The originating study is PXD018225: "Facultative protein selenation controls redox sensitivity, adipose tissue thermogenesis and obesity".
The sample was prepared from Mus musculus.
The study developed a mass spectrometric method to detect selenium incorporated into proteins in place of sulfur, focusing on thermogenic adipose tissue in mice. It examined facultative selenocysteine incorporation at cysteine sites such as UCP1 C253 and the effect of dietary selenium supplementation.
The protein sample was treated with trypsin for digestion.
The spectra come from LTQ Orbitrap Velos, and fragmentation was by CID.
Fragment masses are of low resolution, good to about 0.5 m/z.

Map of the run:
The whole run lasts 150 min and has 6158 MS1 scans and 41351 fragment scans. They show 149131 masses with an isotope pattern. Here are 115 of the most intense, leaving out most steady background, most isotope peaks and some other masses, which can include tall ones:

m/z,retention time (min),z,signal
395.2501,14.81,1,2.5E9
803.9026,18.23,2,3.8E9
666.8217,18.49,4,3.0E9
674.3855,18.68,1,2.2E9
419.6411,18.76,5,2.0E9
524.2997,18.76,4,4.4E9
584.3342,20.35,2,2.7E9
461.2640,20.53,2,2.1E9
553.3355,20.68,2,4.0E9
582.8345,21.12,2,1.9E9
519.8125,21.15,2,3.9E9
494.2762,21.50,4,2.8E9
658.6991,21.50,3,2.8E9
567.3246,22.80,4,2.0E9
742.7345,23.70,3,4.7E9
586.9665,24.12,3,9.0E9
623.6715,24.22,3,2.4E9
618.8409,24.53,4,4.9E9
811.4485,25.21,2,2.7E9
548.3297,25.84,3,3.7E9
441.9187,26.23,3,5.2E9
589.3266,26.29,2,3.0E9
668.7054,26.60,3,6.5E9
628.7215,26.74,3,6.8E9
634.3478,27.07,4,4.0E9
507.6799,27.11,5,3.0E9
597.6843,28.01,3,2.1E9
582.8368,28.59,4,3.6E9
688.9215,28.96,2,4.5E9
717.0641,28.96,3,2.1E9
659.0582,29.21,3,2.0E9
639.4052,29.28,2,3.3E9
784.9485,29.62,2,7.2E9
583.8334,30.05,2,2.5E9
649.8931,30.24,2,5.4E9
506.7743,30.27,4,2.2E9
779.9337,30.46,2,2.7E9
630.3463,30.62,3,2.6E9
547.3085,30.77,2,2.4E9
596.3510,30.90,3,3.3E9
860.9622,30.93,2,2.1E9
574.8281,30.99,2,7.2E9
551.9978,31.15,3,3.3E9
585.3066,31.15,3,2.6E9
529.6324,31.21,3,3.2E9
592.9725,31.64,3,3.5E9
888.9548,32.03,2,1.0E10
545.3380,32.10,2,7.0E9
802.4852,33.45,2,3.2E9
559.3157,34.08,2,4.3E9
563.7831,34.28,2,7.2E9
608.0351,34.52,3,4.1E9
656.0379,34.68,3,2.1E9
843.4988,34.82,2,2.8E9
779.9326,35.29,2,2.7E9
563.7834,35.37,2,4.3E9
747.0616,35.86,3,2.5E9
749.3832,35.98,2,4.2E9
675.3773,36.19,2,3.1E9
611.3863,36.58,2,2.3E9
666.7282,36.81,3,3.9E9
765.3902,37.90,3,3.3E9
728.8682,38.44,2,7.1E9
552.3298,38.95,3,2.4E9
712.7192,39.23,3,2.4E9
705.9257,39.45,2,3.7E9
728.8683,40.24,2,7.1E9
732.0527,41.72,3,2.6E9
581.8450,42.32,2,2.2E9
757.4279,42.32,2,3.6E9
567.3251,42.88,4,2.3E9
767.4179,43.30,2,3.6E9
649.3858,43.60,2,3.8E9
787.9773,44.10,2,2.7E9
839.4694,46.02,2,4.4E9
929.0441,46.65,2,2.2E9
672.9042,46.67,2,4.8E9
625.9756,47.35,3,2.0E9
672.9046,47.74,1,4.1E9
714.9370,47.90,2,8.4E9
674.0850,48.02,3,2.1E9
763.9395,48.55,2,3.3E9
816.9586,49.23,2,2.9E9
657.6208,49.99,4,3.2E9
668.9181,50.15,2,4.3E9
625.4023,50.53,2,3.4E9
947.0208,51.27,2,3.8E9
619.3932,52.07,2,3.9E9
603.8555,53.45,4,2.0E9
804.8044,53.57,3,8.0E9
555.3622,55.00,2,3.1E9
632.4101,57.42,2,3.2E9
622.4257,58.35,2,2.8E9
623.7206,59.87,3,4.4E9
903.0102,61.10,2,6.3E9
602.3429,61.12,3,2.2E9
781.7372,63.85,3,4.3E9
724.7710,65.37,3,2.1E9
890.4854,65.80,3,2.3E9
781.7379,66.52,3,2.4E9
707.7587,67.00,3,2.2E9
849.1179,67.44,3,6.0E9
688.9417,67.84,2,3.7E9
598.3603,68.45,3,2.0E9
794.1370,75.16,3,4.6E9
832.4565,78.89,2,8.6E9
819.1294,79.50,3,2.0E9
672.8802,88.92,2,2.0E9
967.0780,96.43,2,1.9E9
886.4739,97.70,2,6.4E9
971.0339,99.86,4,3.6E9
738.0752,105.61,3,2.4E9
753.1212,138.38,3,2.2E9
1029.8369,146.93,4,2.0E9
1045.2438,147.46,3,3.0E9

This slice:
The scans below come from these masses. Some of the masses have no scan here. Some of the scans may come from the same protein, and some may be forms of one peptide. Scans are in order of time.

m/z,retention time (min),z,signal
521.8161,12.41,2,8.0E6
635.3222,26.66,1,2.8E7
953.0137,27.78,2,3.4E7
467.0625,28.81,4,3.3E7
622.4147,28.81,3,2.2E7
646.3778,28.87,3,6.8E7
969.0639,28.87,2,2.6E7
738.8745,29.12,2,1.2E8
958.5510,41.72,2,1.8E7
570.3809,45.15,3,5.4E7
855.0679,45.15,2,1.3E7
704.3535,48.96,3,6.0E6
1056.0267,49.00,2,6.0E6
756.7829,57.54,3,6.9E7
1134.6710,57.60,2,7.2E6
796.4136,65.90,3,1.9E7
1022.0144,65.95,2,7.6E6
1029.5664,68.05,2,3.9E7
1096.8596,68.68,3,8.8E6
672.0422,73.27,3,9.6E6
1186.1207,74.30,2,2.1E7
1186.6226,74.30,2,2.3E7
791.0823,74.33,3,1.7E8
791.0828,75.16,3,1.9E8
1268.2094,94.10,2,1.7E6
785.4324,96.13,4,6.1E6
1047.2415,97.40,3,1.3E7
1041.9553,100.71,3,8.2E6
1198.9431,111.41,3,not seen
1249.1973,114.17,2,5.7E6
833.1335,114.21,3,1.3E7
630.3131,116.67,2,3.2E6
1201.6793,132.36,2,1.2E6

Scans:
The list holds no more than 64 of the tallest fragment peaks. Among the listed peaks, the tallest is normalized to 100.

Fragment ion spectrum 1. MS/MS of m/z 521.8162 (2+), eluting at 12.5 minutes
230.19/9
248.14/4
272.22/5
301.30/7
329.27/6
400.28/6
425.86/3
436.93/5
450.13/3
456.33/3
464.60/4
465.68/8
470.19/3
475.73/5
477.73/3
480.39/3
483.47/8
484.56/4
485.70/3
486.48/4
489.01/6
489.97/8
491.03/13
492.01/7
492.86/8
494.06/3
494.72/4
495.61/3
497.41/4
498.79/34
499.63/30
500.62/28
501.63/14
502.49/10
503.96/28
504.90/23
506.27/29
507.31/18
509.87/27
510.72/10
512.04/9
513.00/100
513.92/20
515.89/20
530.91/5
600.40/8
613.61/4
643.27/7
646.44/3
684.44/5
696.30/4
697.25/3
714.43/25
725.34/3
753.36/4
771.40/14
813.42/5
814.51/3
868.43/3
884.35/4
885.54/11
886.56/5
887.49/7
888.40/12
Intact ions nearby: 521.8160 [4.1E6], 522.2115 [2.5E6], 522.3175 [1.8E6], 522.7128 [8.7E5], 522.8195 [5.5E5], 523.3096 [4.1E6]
Top hit: [+229.1629]-VAVTNGPR
Confidence: 98%
Ions assigned:
m/z 272.22: y2+ +PR
m/z 643.27: y6+
m/z 400.28: b2+ +[+229.1629]-VA
m/z 600.40: b4+ +VT
m/z 771.40: b6+ +NG
m/z 868.43: b7+ +P
m/z 753.36: b6-H2O+
m/z 301.30: a1+
m/z 714.43: y7+ or b5+
m/z 513.00: p-H2O++

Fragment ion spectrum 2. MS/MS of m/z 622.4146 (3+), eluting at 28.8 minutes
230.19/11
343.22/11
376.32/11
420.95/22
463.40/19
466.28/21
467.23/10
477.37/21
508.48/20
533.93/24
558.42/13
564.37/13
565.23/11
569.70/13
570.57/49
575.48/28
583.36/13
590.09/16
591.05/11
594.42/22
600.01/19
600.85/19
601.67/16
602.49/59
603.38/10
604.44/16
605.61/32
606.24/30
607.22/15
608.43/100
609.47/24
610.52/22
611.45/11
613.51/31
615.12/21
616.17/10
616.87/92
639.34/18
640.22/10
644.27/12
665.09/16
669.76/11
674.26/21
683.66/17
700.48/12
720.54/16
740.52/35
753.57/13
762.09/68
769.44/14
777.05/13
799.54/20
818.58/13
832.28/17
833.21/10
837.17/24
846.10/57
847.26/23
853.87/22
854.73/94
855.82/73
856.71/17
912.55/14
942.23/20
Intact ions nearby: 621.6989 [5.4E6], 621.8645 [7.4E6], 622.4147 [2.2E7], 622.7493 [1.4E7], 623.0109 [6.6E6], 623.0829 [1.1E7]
Top hit: [+229.1629]-RLQVNILVK[+229.1629]PAR
Confidence: 99%
Ions assigned:
m/z 343.22: y3+ +PAR
m/z 700.48: y4+ +K[+229.1629]
m/z 799.54: y5+ +V
m/z 912.55: y6+ +L
m/z 570.57: y8++ +NI
m/z 740.52: y11++ +LQV
m/z 420.95: b5++
m/z 477.37: b6++ +I
m/z 533.93: b7++ +L
m/z 583.36: b8++ +V
m/z 762.09: b9++ +K[+229.1629]
m/z 846.10: b11++ +PA

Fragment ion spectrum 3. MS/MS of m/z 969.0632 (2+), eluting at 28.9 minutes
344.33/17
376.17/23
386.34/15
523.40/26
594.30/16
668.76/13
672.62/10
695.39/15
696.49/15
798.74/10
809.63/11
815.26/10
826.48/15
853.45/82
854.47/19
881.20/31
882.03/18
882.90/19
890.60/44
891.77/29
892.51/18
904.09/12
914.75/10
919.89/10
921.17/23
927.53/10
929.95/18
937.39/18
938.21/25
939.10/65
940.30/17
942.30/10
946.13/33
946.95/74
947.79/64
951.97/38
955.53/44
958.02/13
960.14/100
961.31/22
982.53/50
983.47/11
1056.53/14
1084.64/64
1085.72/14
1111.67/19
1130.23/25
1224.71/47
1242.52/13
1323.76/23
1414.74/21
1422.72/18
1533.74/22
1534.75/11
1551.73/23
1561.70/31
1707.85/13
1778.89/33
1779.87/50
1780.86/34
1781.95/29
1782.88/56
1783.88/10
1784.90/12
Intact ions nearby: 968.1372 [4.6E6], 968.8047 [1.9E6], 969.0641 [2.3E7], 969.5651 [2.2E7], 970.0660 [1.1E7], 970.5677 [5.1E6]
Top hit: [+229.1629]-REVVLEEGTTAFK[+229.1629]
Confidence: 99%
Ions assigned:
m/z 376.17: y1+ +K[+229.1629]
m/z 523.40: y2+ +F
m/z 594.30: y3+ +A
m/z 853.45: y6+ +GTT
m/z 982.53: y7+ +E
m/z 1111.67: y8+ +E
m/z 1224.71: y9+ +L
m/z 1323.76: y10+ +V
m/z 1422.72: y11+ +V
m/z 1551.73: y12+ +E
m/z 386.34: b1+ +[+229.1629]-R
m/z 826.48: b5+
m/z 955.53: b6+ +E
m/z 1084.64: b7+ +E
m/z 1242.52: b9+ +GT
m/z 672.62: b10++ +T
m/z 1414.74: b11+ +A
m/z 1561.70: b12+ +F
m/z 696.49: b4-NH3+
m/z 809.63: b5-NH3+
m/z 937.39: b6-H2O+
m/z 927.53: a6+
m/z 695.39: y4+ or b4-H2O+
m/z 1533.74: y12-H2O+ or a12+
m/z 960.14: p-H2O++
m/z 854.47: y6+ 13C
m/z 983.47: y7+ 13C
m/z 1085.72: b7+ 13C

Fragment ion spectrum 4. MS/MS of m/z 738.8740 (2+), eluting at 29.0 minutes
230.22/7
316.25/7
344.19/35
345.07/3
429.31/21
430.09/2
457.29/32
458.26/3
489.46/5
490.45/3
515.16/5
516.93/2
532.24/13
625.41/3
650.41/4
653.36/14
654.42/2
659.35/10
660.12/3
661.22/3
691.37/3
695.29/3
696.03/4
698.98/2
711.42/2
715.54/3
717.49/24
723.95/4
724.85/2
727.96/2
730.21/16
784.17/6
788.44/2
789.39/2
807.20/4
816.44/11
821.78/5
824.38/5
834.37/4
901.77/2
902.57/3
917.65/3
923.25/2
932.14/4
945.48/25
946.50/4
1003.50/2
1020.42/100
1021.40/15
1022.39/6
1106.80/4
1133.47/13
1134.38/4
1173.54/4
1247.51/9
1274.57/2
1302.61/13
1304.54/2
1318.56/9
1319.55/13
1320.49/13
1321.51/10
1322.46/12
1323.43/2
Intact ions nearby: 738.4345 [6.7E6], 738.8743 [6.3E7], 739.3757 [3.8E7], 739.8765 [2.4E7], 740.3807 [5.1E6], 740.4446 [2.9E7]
Top hit: [+229.1629]-NIPVYEC[+125.0477]ER
Confidence: 99%
Ions assigned:
m/z 532.24: y3+ +C[+125.0477]ER
m/z 824.38: y5+ +YE
m/z 1020.42: y7+ +PV
m/z 1133.47: y8+ +I
m/z 344.19: b1+ +[+229.1629]-N
m/z 457.29: b2+ +I
m/z 653.36: b4+ +PV
m/z 816.44: b5+ +Y
m/z 945.48: b6+ +E
m/z 1173.54: b7+ +C[+125.0477]
m/z 1302.61: b8+ +E
m/z 515.16: y3-NH3+
m/z 807.20: y5-NH3+
m/z 316.25: a1+
m/z 429.31: a2+
m/z 625.41: a4+
m/z 788.44: a5+
m/z 1274.57: a8+
m/z 458.26: b2+ 13C
m/z 654.42: b4+ 13C
m/z 946.50: b6+ 13C
m/z 1021.40: y7+ 13C
m/z 1134.38: y8+ 13C

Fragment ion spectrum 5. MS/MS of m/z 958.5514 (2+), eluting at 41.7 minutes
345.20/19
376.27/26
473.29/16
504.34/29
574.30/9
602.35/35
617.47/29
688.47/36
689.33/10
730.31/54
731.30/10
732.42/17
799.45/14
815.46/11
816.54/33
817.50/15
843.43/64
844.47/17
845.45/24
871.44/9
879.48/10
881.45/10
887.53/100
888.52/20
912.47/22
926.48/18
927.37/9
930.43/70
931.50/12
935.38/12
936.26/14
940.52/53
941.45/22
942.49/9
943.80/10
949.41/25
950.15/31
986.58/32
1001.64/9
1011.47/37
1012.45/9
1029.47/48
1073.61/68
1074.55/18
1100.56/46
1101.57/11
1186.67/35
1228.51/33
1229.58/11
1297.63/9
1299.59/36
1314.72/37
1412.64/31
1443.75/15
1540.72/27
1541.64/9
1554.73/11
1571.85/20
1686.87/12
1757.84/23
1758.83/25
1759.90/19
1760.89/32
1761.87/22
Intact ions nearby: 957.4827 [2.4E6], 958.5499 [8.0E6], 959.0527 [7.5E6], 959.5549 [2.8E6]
Top hit: [+229.1629]-DQEQLSVAQALQK[+229.1629]
Confidence: 99%
Ions assigned:
m/z 376.27: y1+ +K[+229.1629]
m/z 504.34: y2+ +Q
m/z 617.47: y3+ +L
m/z 688.47: y4+ +A
m/z 816.54: y5+ +Q
m/z 887.53: y6+ +A
m/z 986.58: y7+ +V
m/z 1073.61: y8+ +S
m/z 1186.67: y9+ +L
m/z 1314.72: y10+ +Q
m/z 1443.75: y11+ +E
m/z 1571.85: y12+ +Q
m/z 345.20: b1+ +[+229.1629]-D
m/z 473.29: b2+ +Q
m/z 602.35: b3+ +E
m/z 730.31: b4+ +Q
m/z 843.43: b5+ +L
m/z 930.43: b6+ +S
m/z 1029.47: b7+ +V
m/z 1100.56: b8+ +A
m/z 1228.51: b9+ +Q
m/z 1299.59: b10+ +A
m/z 1412.64: b11+ +L
m/z 1540.72: b12+ +Q
m/z 799.45: y5-NH3+
m/z 1297.63: y10-NH3+
m/z 1554.73: y12-NH3+
m/z 912.47: b6-H2O+
m/z 1011.47: b7-H2O+
m/z 574.30: a3+
m/z 815.46: a5+
m/z 949.41: p-H2O++
m/z 689.33: y4+ 13C
m/z 731.30: b4+ 13C
m/z 817.50: y5+ 13C
m/z 844.47: b5+ 13C
m/z 888.52: y6+ 13C
m/z 931.50: b6+ 13C
m/z 1074.55: y8+ 13C
m/z 1101.57: b8+ 13C
m/z 1229.58: b9+ 13C
m/z 1541.64: b12+ 13C

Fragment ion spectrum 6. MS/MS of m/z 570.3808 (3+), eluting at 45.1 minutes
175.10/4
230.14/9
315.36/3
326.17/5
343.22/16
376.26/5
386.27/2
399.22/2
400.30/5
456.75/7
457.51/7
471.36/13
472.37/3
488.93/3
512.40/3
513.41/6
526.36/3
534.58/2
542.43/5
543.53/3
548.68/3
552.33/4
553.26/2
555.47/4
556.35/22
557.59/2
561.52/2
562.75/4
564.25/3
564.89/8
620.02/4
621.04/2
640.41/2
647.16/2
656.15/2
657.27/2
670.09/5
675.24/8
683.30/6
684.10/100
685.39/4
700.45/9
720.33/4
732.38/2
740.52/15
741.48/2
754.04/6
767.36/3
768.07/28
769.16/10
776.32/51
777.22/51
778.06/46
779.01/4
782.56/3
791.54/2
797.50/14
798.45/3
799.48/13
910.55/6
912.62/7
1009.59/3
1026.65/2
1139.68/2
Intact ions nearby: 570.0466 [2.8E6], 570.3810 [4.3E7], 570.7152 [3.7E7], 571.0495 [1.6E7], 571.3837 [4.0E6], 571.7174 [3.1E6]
Compared with scan 2, this peptide measures about 156.10 Da lighter. Shared peaks include that scan's y4+, y5+ and y6+. Shifted by that mass, divided by the ion's charge: that scan's b6++ to 399.22 (b5++ here), b11++ to 768.07 (b10++ here).
Top hit: [+229.1629]-LQVNILVK[+229.1629]PAR
Confidence: 99%
Ions assigned:
m/z 175.10: y1+ +R
m/z 700.45: y4+ +K[+229.1629]PA
m/z 799.48: y5+ +V
m/z 400.30: y5++
m/z 912.62: y6+ +L
m/z 513.41: y7++ +I
m/z 1139.68: y8+ +N
m/z 620.02: y9++ +V
m/z 471.36: b2+ +[+229.1629]-LQ
m/z 797.50: b5+ +VNI
m/z 399.22: b5++
m/z 910.55: b6+ +L
m/z 1009.59: b7+ +V
m/z 768.07: b10++ +K[+229.1629]PA
m/z 326.17: y3-NH3+
m/z 552.33: b3-H2O+
m/z 542.43: a3+
m/z 343.22: y3+ or b1+
m/z 684.10: y10++ or b8++
m/z 472.37: b2+ 13C
m/z 798.45: b5+ 13C

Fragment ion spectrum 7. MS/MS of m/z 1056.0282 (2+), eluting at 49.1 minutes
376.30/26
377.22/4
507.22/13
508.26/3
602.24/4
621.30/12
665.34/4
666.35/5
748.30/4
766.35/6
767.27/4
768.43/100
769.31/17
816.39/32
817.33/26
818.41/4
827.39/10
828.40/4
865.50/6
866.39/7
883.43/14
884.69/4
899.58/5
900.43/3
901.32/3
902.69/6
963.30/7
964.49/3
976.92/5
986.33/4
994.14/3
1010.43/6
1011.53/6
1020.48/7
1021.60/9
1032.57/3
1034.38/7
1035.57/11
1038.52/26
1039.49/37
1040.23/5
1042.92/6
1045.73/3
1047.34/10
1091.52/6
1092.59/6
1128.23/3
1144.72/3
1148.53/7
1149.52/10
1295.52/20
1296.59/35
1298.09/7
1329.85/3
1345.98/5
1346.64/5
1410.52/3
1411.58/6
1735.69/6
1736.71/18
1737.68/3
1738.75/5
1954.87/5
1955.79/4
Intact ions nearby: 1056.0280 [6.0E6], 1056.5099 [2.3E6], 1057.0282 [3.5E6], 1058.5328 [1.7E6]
Top hit: [+229.1629]-C[+125.0477]GSVDFGPEVTSSDK[+229.1629]
Confidence: 99%
Ions assigned:
m/z 376.30: y1+ +K[+229.1629]
m/z 665.34: y4+ +SSD
m/z 766.35: y5+ +T
m/z 865.50: y6+ +V
m/z 1091.52: y8+ +PE
m/z 1148.53: y9+ +G
m/z 1295.52: y10+ +F
m/z 1410.52: y11+ +D
m/z 827.39: y14++ +GSV
m/z 602.24: b3+ +[+229.1629]-C[+125.0477]GS
m/z 816.39: b5+ +VD
m/z 963.30: b6+ +F
m/z 1020.48: b7+ +G
m/z 1735.69: b14+
m/z 748.30: y5-H2O+
m/z 377.22: y1+ 13C
m/z 767.27: y5+ 13C
m/z 964.49: b6+ 13C

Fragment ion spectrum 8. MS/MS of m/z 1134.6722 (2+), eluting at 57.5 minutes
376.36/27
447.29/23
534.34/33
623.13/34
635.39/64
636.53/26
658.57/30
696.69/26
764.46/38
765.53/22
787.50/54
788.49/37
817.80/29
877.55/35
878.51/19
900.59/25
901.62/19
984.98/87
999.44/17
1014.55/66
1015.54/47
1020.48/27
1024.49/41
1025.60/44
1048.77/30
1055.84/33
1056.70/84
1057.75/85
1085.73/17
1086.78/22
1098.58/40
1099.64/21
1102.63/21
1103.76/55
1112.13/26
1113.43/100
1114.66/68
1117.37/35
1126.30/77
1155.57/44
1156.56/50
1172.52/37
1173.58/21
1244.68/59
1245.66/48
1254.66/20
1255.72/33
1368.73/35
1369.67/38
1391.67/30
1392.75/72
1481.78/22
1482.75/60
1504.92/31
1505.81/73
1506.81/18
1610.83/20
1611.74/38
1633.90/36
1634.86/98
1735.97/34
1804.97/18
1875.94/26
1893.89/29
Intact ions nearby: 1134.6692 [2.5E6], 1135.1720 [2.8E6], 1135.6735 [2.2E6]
Top hit: [+229.1629]-AK[+229.1629]ELNVMFIETSAK[+229.1629]
Confidence: 99%
Ions assigned:
m/z 376.36: y1+ +K[+229.1629]
m/z 447.29: y2+ +A
m/z 534.34: y3+ +S
m/z 635.39: y4+ +T
m/z 764.46: y5+ +E
m/z 877.55: y6+ +I
m/z 1024.49: y7+ +F
m/z 1155.57: y8+ +M
m/z 1254.66: y9+ +V
m/z 1368.73: y10+ +N
m/z 1481.78: y11+ +L
m/z 1610.83: y12+ +E
m/z 984.98: y13++ +K[+229.1629]
m/z 787.50: b3+ +[+229.1629]-AK[+229.1629]E
m/z 900.59: b4+ +L
m/z 1014.55: b5+ +N
m/z 1244.68: b7+ +VM
m/z 1391.67: b8+ +F
m/z 1504.92: b9+ +I
m/z 1633.90: b10+ +E
m/z 1804.97: b12-NH3+
m/z 1875.94: b13-NH3+
m/z 1085.73: a6+
m/z 636.53: y4+ 13C
m/z 765.53: y5+ 13C
m/z 878.51: y6+ 13C
m/z 1015.54: b5+ 13C
m/z 1245.66: b7+ 13C

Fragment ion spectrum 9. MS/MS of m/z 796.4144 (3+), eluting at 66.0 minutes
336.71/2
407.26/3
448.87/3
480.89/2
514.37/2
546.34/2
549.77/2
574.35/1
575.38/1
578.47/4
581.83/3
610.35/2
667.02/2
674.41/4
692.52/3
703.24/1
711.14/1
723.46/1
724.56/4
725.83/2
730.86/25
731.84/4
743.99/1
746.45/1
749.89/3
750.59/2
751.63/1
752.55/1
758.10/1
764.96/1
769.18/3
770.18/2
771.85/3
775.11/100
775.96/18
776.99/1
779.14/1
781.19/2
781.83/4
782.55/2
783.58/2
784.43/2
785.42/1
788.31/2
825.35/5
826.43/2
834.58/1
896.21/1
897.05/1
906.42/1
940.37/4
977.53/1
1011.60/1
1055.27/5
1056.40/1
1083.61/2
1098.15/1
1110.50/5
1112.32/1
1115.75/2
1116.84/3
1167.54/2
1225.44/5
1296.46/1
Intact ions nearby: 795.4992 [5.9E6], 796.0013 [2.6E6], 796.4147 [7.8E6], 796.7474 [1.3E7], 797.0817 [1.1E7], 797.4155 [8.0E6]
Top hit: [+229.1629]-K[+229.1629]LLM[+15.9949]MAGIDDC[+125.0477]YTSAR
Confidence: 75%
Could also be: [+229.1629]-K[+229.1629]LLMM[+15.9949]AGIDDC[+125.0477]YTSAR (confidence 15%)
Ions assigned for the first candidate:
m/z 825.35: y6+
m/z 940.37: y7+ +D
m/z 1055.27: y8+ +D
m/z 1225.44: y10+ +GI
m/z 407.26: b3++ +[+229.1629]-K[+229.1629]LL
m/z 546.34: b5++ +M[+15.9949]M
m/z 581.83: b6++ +A
m/z 610.35: b7++ +G
m/z 667.02: b8++ +I
m/z 724.56: b9++ +D
m/z 781.83: b10++ +D
m/z 826.43: y6+ 13C
m/z 1056.40: y8+ 13C

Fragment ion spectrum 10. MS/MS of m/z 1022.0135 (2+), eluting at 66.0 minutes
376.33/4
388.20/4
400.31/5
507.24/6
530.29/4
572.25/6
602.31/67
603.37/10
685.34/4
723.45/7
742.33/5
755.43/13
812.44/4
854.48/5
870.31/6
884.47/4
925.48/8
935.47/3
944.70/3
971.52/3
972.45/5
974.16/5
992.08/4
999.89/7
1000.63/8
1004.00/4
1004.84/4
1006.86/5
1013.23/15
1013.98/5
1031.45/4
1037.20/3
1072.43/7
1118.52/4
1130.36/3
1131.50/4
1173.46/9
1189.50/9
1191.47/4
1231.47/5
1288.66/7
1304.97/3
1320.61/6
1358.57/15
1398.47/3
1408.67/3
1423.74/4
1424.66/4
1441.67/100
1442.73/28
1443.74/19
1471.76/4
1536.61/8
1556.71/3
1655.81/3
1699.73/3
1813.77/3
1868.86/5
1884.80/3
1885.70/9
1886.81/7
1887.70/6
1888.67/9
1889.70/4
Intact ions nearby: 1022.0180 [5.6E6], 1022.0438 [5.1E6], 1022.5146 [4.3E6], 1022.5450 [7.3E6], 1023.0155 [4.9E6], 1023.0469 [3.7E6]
Top hit: [+229.1629]-NC[+125.0477]IGQTFAMSEMK[+229.1629]
Confidence: 99%
Ions assigned:
m/z 376.33: y1+ +K[+229.1629]
m/z 507.24: y2+ +M
m/z 723.45: y4+ +SE
m/z 854.48: y5+ +M
m/z 925.48: y6+ +A
m/z 1072.43: y7+ +F
m/z 1173.46: y8+ +T
m/z 1358.57: y10+ +GQ
m/z 1471.76: y11+ +I
m/z 1699.73: y12+ +C[+125.0477]
m/z 572.25: b2+ +[+229.1629]-NC[+125.0477]
m/z 685.34: b3+ +I
m/z 742.33: b4+ +G
m/z 870.31: b5+ +Q
m/z 971.52: b6+ +T
m/z 1118.52: b7+ +F
m/z 1189.50: b8+ +A
m/z 1320.61: b9+ +M
m/z 1536.61: b11+ +SE
m/z 1013.23: p-H2O++

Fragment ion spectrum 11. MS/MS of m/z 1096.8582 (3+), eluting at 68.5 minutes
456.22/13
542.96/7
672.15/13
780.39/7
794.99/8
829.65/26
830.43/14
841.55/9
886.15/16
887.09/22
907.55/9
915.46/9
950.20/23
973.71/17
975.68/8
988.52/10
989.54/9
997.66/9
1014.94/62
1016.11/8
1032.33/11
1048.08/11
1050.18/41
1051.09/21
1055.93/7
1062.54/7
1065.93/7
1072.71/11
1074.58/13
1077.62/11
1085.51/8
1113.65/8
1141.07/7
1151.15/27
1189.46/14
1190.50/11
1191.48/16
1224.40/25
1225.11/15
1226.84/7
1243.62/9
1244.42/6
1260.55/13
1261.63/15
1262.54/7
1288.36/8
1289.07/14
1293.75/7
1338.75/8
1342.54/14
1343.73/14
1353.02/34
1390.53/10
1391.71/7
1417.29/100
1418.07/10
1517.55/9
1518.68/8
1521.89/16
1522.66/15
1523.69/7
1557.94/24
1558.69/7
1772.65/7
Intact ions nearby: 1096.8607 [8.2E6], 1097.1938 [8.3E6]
Top hit: [+229.1629]-DHGEVGMEEEPFALGAEASN[+0.9840]FQQEPIAR
Confidence: 60%
Ions assigned:
m/z 456.22: y4+
m/z 841.55: y7+ +QQE
m/z 988.52: y8+ +F
m/z 1261.63: y11+ +ASN[+0.9840]
m/z 1390.53: y12+ +E
m/z 542.96: b8++
m/z 1342.54: b10+ +EE
m/z 672.15: b10++
m/z 829.65: b13++ +PFA
m/z 886.15: b14++ +L
m/z 950.20: b16++ +GA
m/z 1014.94: b17++ +E
m/z 1050.18: b18++ +A
m/z 1151.15: b20++ +SN[+0.9840]
m/z 1289.07: b22++ +FQ
m/z 1353.02: b23++ +Q
m/z 1417.29: b24++ +E
m/z 1557.94: b27++ +PIA
m/z 1085.51: y9-H2O+
m/z 1243.62: y11-H2O+
m/z 1558.69: a12+
m/z 1224.40: b21++ or y22-H2O++
m/z 1244.42: y11-H2O+ 13C
m/z 1262.54: y11+ 13C
m/z 1343.73: b10+ 13C
m/z 1391.71: y12+ 13C

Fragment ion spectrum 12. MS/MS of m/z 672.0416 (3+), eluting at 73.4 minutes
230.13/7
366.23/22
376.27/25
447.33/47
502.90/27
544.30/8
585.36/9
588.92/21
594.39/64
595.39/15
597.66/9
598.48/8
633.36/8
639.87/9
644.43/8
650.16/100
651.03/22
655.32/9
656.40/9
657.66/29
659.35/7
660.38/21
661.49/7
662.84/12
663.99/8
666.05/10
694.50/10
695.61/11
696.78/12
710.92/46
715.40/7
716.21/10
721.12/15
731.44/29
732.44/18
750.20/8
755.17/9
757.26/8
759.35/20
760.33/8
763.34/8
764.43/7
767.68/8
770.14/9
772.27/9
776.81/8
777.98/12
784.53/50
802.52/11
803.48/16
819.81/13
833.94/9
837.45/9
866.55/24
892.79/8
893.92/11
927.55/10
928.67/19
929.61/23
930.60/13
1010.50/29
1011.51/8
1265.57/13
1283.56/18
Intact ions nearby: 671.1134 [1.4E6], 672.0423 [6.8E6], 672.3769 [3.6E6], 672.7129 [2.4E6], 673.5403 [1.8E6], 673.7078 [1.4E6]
Top hit: [+229.1629]-LLEFYDTTAHFAK[+229.1629]
Confidence: 99%
Ions assigned:
m/z 376.27: y1+ +K[+229.1629]
m/z 447.33: y2+ +A
m/z 594.39: y3+ +F
m/z 731.44: y4+ +H
m/z 366.23: y4++
m/z 802.52: y5+ +A
m/z 502.90: y7++ +TT
m/z 715.40: y10++ +FYD
m/z 585.36: b3+ +[+229.1629]-LLE
m/z 1010.50: b6+ +FYD
m/z 1283.56: b9+ +TTA
m/z 710.92: b10++ +H
m/z 784.53: b11++ +F
m/z 819.81: b12++ +A
m/z 666.05: p-H2O+++
m/z 595.39: y3+ 13C
m/z 1011.51: b6+ 13C

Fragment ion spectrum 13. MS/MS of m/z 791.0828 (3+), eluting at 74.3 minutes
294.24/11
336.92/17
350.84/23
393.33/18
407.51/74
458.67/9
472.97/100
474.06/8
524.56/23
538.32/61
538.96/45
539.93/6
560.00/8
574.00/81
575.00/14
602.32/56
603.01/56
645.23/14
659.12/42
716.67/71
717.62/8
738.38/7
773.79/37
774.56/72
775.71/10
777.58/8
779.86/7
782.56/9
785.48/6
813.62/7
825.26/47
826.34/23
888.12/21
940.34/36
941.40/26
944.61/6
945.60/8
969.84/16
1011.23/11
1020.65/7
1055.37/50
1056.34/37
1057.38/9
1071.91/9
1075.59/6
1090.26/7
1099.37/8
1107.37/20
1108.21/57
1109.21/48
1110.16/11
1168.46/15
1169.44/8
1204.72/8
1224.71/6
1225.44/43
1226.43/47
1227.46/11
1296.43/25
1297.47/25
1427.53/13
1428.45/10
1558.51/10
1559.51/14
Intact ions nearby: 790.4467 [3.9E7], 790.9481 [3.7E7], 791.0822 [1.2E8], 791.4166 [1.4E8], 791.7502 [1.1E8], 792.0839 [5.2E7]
Top hit: [+229.1629]-K[+229.1629]LLMMAGIDDC[+125.0477]YTSAR
Confidence: 99%
Ions assigned:
m/z 825.26: y6+
m/z 940.34: y7+ +D
m/z 1055.37: y8+ +D
m/z 1168.46: y9+ +I
m/z 1225.44: y10+ +G
m/z 1296.43: y11+ +A
m/z 1427.53: y12+ +M
m/z 1558.51: y13+ +M
m/z 779.86: y13++
m/z 294.24: b1++ +[+229.1629]-K[+229.1629]
m/z 350.84: b2++ +L
m/z 813.62: b3+ +L
m/z 407.51: b3++
m/z 944.61: b4+ +M
m/z 472.97: b4++
m/z 1075.59: b5+ +M
m/z 538.32: b5++
m/z 574.00: b6++ +A
m/z 602.32: b7++ +G
m/z 659.12: b8++ +I
m/z 716.67: b9++ +D
m/z 773.79: b10++ +D
m/z 888.12: b11++ +C[+125.0477]
m/z 969.84: b12++ +Y
m/z 1099.37: b15++ +TSA
m/z 1011.23: b13-H2O++
m/z 785.48: a3+
m/z 826.34: y6+ 13C
m/z 941.40: y7+ 13C
m/z 1056.34: y8+ 13C
m/z 1169.44: y9+ 13C
m/z 1297.47: y11+ 13C
m/z 1428.45: y12+ 13C

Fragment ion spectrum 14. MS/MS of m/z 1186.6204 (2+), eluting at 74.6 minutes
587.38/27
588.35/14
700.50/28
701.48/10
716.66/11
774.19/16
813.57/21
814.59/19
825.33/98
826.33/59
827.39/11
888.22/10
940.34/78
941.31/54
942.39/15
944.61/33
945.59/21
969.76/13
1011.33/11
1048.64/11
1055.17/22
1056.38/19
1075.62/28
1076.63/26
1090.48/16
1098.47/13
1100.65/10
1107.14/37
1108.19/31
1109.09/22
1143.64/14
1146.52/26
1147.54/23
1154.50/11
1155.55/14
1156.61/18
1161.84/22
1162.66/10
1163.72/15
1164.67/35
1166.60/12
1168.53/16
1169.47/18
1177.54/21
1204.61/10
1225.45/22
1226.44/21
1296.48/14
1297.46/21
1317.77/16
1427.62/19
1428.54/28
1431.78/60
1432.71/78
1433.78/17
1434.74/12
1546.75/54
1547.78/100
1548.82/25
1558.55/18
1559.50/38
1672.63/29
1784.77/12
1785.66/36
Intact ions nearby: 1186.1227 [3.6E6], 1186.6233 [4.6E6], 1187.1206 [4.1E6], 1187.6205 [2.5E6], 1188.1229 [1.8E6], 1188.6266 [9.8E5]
Top hit: [+229.1629]-K[+229.1629]LLMMAGIDDC[+125.0477]YTSAR selected as M+1
Confidence: 99%
Ions assigned:
m/z 825.33: y6+
m/z 940.34: y7+ +D
m/z 1168.53: y9+ +ID
m/z 1225.45: y10+ +G
m/z 1296.48: y11+ +A
m/z 1427.62: y12+ +M
m/z 1558.55: y13+ +M
m/z 1784.77: y15+ +LL
m/z 587.38: b1+ +[+229.1629]-K[+229.1629]
m/z 700.50: b2+ +L
m/z 813.57: b3+ +L
m/z 944.61: b4+ +M
m/z 1075.62: b5+ +M
m/z 1431.78: b9+
m/z 1546.75: b10+ +D
m/z 701.48: b2+ 13C
m/z 826.33: y6+ 13C
m/z 941.31: y7+ 13C
m/z 945.59: b4+ 13C
m/z 1226.44: y10+ 13C

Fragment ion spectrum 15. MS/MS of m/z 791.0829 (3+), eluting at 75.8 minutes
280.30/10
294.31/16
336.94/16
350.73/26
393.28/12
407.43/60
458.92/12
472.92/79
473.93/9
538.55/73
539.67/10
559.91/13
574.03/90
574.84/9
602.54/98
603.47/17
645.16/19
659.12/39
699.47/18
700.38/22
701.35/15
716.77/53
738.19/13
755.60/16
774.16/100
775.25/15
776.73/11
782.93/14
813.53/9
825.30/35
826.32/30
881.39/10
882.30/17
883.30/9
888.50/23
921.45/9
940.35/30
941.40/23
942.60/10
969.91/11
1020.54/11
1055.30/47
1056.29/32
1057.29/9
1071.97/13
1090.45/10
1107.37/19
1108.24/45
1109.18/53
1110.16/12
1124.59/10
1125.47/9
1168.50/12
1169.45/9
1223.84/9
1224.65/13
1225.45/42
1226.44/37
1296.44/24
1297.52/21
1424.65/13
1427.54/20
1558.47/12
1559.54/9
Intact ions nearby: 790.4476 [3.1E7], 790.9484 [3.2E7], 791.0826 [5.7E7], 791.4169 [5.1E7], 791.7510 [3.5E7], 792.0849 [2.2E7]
The same precursor as scan 13, but 2 min later. Shared peaks include that scan's y6+, y7+, y8+, y9+, y10+, y11+, y12+ and y13+.
Top hit: [+229.1629]-K[+229.1629]LLMMAGIDDC[+125.0477]YTSAR
Confidence: 99%
Ions assigned:
m/z 825.30: y6+
m/z 940.35: y7+ +D
m/z 1055.30: y8+ +D
m/z 1168.50: y9+ +I
m/z 1225.45: y10+ +G
m/z 1296.44: y11+ +A
m/z 1427.54: y12+ +M
m/z 1558.47: y13+ +M
m/z 294.31: b1++ +[+229.1629]-K[+229.1629]
m/z 700.38: b2+ +L
m/z 350.73: b2++
m/z 813.53: b3+ +L
m/z 407.43: b3++
m/z 472.92: b4++ +M
m/z 538.55: b5++ +M
m/z 574.03: b6++ +A
m/z 602.54: b7++ +G
m/z 659.12: b8++ +I
m/z 716.77: b9++ +D
m/z 774.16: b10++ +D
m/z 969.91: b12++ +C[+125.0477]Y
m/z 1056.29: y8+ 13C
m/z 1169.45: y9+ 13C
m/z 1226.44: y10+ 13C
m/z 1297.52: y11+ 13C
m/z 1559.54: y13+ 13C

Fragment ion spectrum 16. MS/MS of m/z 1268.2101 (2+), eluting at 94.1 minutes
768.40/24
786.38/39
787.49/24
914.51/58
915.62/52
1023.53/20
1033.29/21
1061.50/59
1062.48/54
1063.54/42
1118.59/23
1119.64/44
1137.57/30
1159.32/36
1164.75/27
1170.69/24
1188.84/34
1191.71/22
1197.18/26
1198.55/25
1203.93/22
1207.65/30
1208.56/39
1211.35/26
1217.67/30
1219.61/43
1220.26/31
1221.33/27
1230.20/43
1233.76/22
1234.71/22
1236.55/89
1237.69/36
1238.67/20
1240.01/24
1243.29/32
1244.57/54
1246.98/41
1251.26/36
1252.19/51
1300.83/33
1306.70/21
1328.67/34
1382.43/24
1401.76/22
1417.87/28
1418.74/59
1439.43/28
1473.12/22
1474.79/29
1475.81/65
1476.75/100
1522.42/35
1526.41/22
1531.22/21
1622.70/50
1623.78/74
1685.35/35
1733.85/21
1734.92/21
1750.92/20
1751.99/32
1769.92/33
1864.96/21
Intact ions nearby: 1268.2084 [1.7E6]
Top hit: [+229.1629]-ENSLLQFGPLANNGTFVQK[+229.1629]
Confidence: 90%
Ions assigned:
m/z 1207.65: y9+
m/z 1417.87: y11+ +PL
m/z 1474.79: y12+ +G
m/z 786.38: b5+
m/z 914.51: b6+ +Q
m/z 1061.50: b7+ +F
m/z 1118.59: b8+ +G
m/z 1328.67: b10+ +PL
m/z 768.40: b5-H2O+
m/z 1198.55: b9-NH3+
m/z 787.49: b5+ 13C

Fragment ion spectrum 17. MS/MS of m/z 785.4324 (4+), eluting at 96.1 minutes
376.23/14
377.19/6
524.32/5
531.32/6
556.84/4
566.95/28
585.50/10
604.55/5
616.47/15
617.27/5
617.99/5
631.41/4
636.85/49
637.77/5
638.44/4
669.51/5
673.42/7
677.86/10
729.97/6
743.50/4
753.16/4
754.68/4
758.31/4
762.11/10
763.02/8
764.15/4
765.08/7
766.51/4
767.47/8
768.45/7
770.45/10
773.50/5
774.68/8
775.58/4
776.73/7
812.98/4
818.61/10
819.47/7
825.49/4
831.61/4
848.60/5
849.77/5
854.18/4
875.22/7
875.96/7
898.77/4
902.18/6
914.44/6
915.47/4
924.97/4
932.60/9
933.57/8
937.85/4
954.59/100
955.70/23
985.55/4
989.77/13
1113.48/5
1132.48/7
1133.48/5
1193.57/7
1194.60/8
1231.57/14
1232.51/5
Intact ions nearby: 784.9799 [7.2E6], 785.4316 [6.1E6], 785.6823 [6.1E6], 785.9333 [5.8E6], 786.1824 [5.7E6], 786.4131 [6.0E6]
Top hit: [+229.1629]-ANASIC[+125.0477]FAVPDPLMPDPSK[+229.1629]QPK[+229.1629]
Confidence: 90%
Ions assigned:
m/z 376.23: y1+ +K[+229.1629]
m/z 677.86: y8++
m/z 848.60: y11++ +PLM
m/z 954.59: y13++ +PD
m/z 636.85: y13+++
m/z 914.44: b6+
m/z 1132.48: b8+ +FA
m/z 566.95: b8++
m/z 1231.57: b9+ +V
m/z 616.47: b9++
m/z 762.11: b12-H2O++
m/z 932.60: b15-H2O++
m/z 818.61: b13-H2O++ or y17+++
m/z 915.47: b6+ 13C
m/z 1133.48: b8+ 13C
m/z 1232.51: b9+ 13C

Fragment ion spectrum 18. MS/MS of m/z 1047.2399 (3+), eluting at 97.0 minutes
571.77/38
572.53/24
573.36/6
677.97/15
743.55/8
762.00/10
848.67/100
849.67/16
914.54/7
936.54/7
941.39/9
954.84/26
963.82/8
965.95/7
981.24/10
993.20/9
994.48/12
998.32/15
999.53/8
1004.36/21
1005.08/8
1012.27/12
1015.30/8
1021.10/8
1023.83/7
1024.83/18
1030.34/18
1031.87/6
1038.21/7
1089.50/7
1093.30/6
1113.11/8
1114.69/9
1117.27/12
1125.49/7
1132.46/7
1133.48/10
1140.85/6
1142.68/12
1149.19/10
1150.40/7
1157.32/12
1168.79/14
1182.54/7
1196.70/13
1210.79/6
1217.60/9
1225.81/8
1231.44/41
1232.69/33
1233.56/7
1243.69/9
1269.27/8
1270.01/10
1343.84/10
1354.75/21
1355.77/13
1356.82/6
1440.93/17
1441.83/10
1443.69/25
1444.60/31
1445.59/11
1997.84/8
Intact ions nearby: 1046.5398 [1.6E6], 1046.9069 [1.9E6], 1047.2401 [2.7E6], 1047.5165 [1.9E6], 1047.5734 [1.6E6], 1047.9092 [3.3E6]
Top hit: [+229.1629]-ANASIC[+125.0477]FAVPDPLMPDPSK[+229.1629]QPK[+229.1629] selected as M+1
Confidence: 90%
Ions assigned:
m/z 1142.68: y6+
m/z 571.77: y6++
m/z 1354.75: y8+ +PD
m/z 677.97: y8++
m/z 743.55: y9++ +M
m/z 848.67: y11++ +PL
m/z 954.84: y13++ +PD
m/z 1004.36: y14++ +V
m/z 1113.11: y16++ +FA
m/z 914.54: b6+
m/z 1132.46: b8+ +FA
m/z 1231.44: b9+ +V
m/z 1443.69: b11+ +PD
m/z 1270.01: b19++
m/z 762.00: b12-H2O++
m/z 1355.77: y8+ 13C

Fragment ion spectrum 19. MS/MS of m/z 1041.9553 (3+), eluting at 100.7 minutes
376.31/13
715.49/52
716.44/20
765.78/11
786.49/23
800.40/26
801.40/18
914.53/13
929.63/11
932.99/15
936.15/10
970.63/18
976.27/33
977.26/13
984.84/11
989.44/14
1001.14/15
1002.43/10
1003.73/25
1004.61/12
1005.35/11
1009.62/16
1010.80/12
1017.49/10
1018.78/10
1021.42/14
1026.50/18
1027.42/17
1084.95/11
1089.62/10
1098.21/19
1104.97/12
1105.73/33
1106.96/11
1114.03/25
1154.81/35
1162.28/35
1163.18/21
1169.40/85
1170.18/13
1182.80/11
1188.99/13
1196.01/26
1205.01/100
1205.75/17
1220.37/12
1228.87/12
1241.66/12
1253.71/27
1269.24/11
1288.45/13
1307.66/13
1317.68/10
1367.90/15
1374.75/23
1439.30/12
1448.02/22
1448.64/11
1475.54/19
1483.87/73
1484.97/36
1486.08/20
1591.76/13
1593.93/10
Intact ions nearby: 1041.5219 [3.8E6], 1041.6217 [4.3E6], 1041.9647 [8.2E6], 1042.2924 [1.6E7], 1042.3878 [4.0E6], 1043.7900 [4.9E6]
Top hit: [+42.0106]-ATLK[+229.1629]DQLIVDLLK[+229.1629]EEQAPQNK[+229.1629]
Confidence: 99%
Ions assigned:
m/z 376.31: y1+ +K[+229.1629]
m/z 715.49: y4+ +PQN
m/z 786.49: y5+ +A
m/z 914.53: y6+ +Q
m/z 936.15: y12++
m/z 1162.28: y16++
m/z 1220.37: y17++ +D
m/z 800.40: b5+
m/z 1154.81: b8+ +QLI
m/z 1105.73: b15++
m/z 1169.40: b16++ +Q
m/z 1205.01: b17++ +A
m/z 1317.68: b19++ +PQ
m/z 1374.75: b20++ +N
m/z 1026.50: y7-NH3+
m/z 1253.71: b9+ or b18++
m/z 716.44: y4+ 13C

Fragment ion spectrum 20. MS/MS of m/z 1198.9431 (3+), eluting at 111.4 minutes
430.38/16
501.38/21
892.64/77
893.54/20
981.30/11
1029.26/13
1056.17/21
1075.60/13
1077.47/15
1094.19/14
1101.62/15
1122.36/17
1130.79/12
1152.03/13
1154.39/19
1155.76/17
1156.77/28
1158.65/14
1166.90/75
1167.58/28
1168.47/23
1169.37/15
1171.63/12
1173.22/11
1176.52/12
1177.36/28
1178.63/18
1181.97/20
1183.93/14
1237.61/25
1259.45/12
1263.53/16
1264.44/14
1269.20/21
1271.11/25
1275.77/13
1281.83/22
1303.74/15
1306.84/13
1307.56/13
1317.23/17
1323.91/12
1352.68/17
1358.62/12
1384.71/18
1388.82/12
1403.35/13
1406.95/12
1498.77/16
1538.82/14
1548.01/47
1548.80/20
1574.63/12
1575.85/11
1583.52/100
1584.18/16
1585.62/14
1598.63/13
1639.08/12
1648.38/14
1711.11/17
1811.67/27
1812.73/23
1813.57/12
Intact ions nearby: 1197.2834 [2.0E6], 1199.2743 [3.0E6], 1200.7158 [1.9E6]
Top hit: not identified

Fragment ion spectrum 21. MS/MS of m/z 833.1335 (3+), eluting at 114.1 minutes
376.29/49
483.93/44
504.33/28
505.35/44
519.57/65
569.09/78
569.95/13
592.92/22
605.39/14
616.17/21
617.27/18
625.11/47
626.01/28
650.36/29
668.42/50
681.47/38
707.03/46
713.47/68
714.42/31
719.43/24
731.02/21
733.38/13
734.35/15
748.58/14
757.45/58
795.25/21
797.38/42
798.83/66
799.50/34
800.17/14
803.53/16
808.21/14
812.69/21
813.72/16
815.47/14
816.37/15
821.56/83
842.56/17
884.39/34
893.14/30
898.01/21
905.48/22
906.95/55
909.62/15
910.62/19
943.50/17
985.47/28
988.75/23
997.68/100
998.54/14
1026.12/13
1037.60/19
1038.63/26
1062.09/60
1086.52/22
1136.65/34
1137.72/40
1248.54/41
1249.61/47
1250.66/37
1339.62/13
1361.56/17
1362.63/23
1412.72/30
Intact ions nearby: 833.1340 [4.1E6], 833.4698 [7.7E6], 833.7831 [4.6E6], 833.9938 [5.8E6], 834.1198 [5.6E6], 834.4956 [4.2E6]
Top hit: [+229.1629]-ISLGLPVGAVIN[+0.9840]C[+125.0477]ADNTGAK[+229.1629]
Confidence: 95%
Ions assigned:
m/z 376.29: y1+ +K[+229.1629]
m/z 504.33: y3+ +GA
m/z 605.39: y4+ +T
m/z 719.43: y5+ +N
m/z 905.48: y7+ +AD
m/z 1248.54: y9+ +N[+0.9840]C[+125.0477]
m/z 1361.56: y10+ +I
m/z 681.47: y10++
m/z 731.02: y11++ +V
m/z 795.25: y13++ +GA
m/z 893.14: y15++ +PV
m/z 713.47: b5+
m/z 909.62: b7+ +PV
m/z 1037.60: b9+ +GA
m/z 1136.65: b10+ +V
m/z 569.09: b10++
m/z 797.38: b13++ +IN[+0.9840]C[+125.0477]
m/z 997.68: b17++
m/z 816.37: y6-H2O+
m/z 714.42: b5+ 13C

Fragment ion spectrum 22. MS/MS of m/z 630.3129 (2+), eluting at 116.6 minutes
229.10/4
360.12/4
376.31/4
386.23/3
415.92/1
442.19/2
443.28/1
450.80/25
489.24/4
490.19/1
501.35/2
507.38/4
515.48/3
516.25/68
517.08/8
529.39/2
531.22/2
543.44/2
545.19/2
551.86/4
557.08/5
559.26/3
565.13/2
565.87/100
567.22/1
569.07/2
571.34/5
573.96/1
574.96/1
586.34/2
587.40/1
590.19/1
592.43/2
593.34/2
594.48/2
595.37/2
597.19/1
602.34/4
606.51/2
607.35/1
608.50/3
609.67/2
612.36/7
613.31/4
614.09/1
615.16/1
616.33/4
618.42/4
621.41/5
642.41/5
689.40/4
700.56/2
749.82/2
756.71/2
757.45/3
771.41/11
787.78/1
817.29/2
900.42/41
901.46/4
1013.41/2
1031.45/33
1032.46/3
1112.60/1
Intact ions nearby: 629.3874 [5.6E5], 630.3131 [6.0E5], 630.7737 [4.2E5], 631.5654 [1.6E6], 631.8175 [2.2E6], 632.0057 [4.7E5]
Top hit: no confident match

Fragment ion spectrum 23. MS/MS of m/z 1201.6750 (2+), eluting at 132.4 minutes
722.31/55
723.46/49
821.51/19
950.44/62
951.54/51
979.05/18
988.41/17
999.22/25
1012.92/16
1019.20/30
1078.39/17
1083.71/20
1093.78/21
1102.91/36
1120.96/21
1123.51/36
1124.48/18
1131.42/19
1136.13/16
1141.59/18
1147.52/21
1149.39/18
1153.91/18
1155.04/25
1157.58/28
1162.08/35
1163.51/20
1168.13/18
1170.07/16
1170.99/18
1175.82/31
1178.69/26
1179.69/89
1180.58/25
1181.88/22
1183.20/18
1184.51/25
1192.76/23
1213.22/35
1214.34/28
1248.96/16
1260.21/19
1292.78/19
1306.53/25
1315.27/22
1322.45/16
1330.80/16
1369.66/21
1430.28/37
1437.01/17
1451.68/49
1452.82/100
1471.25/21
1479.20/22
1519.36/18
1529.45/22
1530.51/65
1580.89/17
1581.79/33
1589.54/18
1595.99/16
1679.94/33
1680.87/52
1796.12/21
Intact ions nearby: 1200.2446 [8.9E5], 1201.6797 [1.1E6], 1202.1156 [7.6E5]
Top hit: [+229.1629]-TYLDVEPITGFTLQ[+0.9840]FAK[+229.1629]
Confidence: 45%
Ions assigned:
m/z 1141.59: y8+
m/z 1452.82: y11+ +PIT
m/z 1581.79: y12+ +E
m/z 1680.87: y13+ +V
m/z 722.31: b4+
m/z 821.51: b5+ +V
m/z 950.44: b6+ +E
m/z 1679.94: b13+
m/z 1192.76: p-H2O++

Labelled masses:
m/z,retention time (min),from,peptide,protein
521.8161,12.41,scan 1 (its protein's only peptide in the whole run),[+229.1629]-VAVTNGPR,Cers4 (rests on one peptide)
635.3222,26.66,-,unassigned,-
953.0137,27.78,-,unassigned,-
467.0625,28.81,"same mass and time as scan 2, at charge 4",[+229.1629]-RLQVNILVK[+229.1629]PAR,Cd36
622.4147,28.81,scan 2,[+229.1629]-RLQVNILVK[+229.1629]PAR,Cd36
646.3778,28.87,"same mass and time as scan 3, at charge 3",[+229.1629]-REVVLEEGTTAFK[+229.1629],Cd36
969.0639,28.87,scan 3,[+229.1629]-REVVLEEGTTAFK[+229.1629],Cd36
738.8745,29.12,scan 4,[+229.1629]-NIPVYEC[+125.0477]ER,Prkra
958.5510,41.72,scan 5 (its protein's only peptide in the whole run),[+229.1629]-DQEQLSVAQALQK[+229.1629],Serpine1 (rests on one peptide)
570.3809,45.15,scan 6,[+229.1629]-LQVNILVK[+229.1629]PAR,Cd36
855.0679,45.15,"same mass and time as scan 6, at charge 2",[+229.1629]-LQVNILVK[+229.1629]PAR,Cd36
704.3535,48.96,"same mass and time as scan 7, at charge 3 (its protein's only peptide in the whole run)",[+229.1629]-C[+125.0477]GSVDFGPEVTSSDK[+229.1629],Vps33b (rests on one peptide)
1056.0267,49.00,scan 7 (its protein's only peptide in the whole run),[+229.1629]-C[+125.0477]GSVDFGPEVTSSDK[+229.1629],Vps33b (rests on one peptide)
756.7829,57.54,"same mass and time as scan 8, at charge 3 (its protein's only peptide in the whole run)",[+229.1629]-AK[+229.1629]ELNVMFIETSAK[+229.1629],Rab6a (rests on one peptide)
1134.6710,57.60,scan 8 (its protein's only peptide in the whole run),[+229.1629]-AK[+229.1629]ELNVMFIETSAK[+229.1629],Rab6a (rests on one peptide)
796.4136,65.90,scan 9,[+229.1629]-K[+229.1629]LLM[+15.9949]MAGIDDC[+125.0477]YTSAR (site uncertain),Rps2
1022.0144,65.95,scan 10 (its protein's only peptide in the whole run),[+229.1629]-NC[+125.0477]IGQTFAMSEMK[+229.1629],Cyp4f3 (or a close relative) (rests on one peptide)
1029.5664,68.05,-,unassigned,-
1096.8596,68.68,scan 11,[+229.1629]-DHGEVGMEEEPFALGAEASN[+0.9840]FQQEPIAR (uncertain),"Synpo, if the peptide is right"
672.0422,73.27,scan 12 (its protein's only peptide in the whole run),[+229.1629]-LLEFYDTTAHFAK[+229.1629],Cog7 (rests on one peptide)
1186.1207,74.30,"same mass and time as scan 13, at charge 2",[+229.1629]-K[+229.1629]LLMMAGIDDC[+125.0477]YTSAR,Rps2
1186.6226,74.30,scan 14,[+229.1629]-K[+229.1629]LLMMAGIDDC[+125.0477]YTSAR selected as M+1,Rps2
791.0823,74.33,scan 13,[+229.1629]-K[+229.1629]LLMMAGIDDC[+125.0477]YTSAR,Rps2
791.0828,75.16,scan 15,[+229.1629]-K[+229.1629]LLMMAGIDDC[+125.0477]YTSAR,Rps2
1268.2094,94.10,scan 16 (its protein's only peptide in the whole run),[+229.1629]-ENSLLQFGPLANNGTFVQK[+229.1629],Cox7a2l (rests on one peptide)
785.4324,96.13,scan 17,[+229.1629]-ANASIC[+125.0477]FAVPDPLMPDPSK[+229.1629]QPK[+229.1629],Prkra
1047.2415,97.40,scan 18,[+229.1629]-ANASIC[+125.0477]FAVPDPLMPDPSK[+229.1629]QPK[+229.1629] selected as M+1,Prkra
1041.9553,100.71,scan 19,[+42.0106]-ATLK[+229.1629]DQLIVDLLK[+229.1629]EEQAPQNK[+229.1629],Ldha (or a close relative)
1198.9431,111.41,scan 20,unassigned,-
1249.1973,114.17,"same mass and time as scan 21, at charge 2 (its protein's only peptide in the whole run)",[+229.1629]-ISLGLPVGAVIN[+0.9840]C[+125.0477]ADNTGAK[+229.1629],Rpl23 (rests on one peptide)
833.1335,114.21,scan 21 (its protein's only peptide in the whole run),[+229.1629]-ISLGLPVGAVIN[+0.9840]C[+125.0477]ADNTGAK[+229.1629],Rpl23 (rests on one peptide)
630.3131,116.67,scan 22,unassigned,-
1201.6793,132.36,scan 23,[+229.1629]-TYLDVEPITGFTLQ[+0.9840]FAK[+229.1629] (only a guess),"Cd36, if the peptide is right"

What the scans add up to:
- Scans 2, 3 and 6: 3 peptides of Platelet glycoprotein 4 (Cd36, Q08857). These scans cover residues 40-52 and 386-397 of its 472 residues. Scan 23 may belong here too.
- Scans 4, 17 and 18: 2 peptides of Interferon-inducible double-stranded RNA-dependent protein kinase activator A (Prkra, Q9WTX2). These scans cover residues 48-56 and 101-122 of its 313 residues.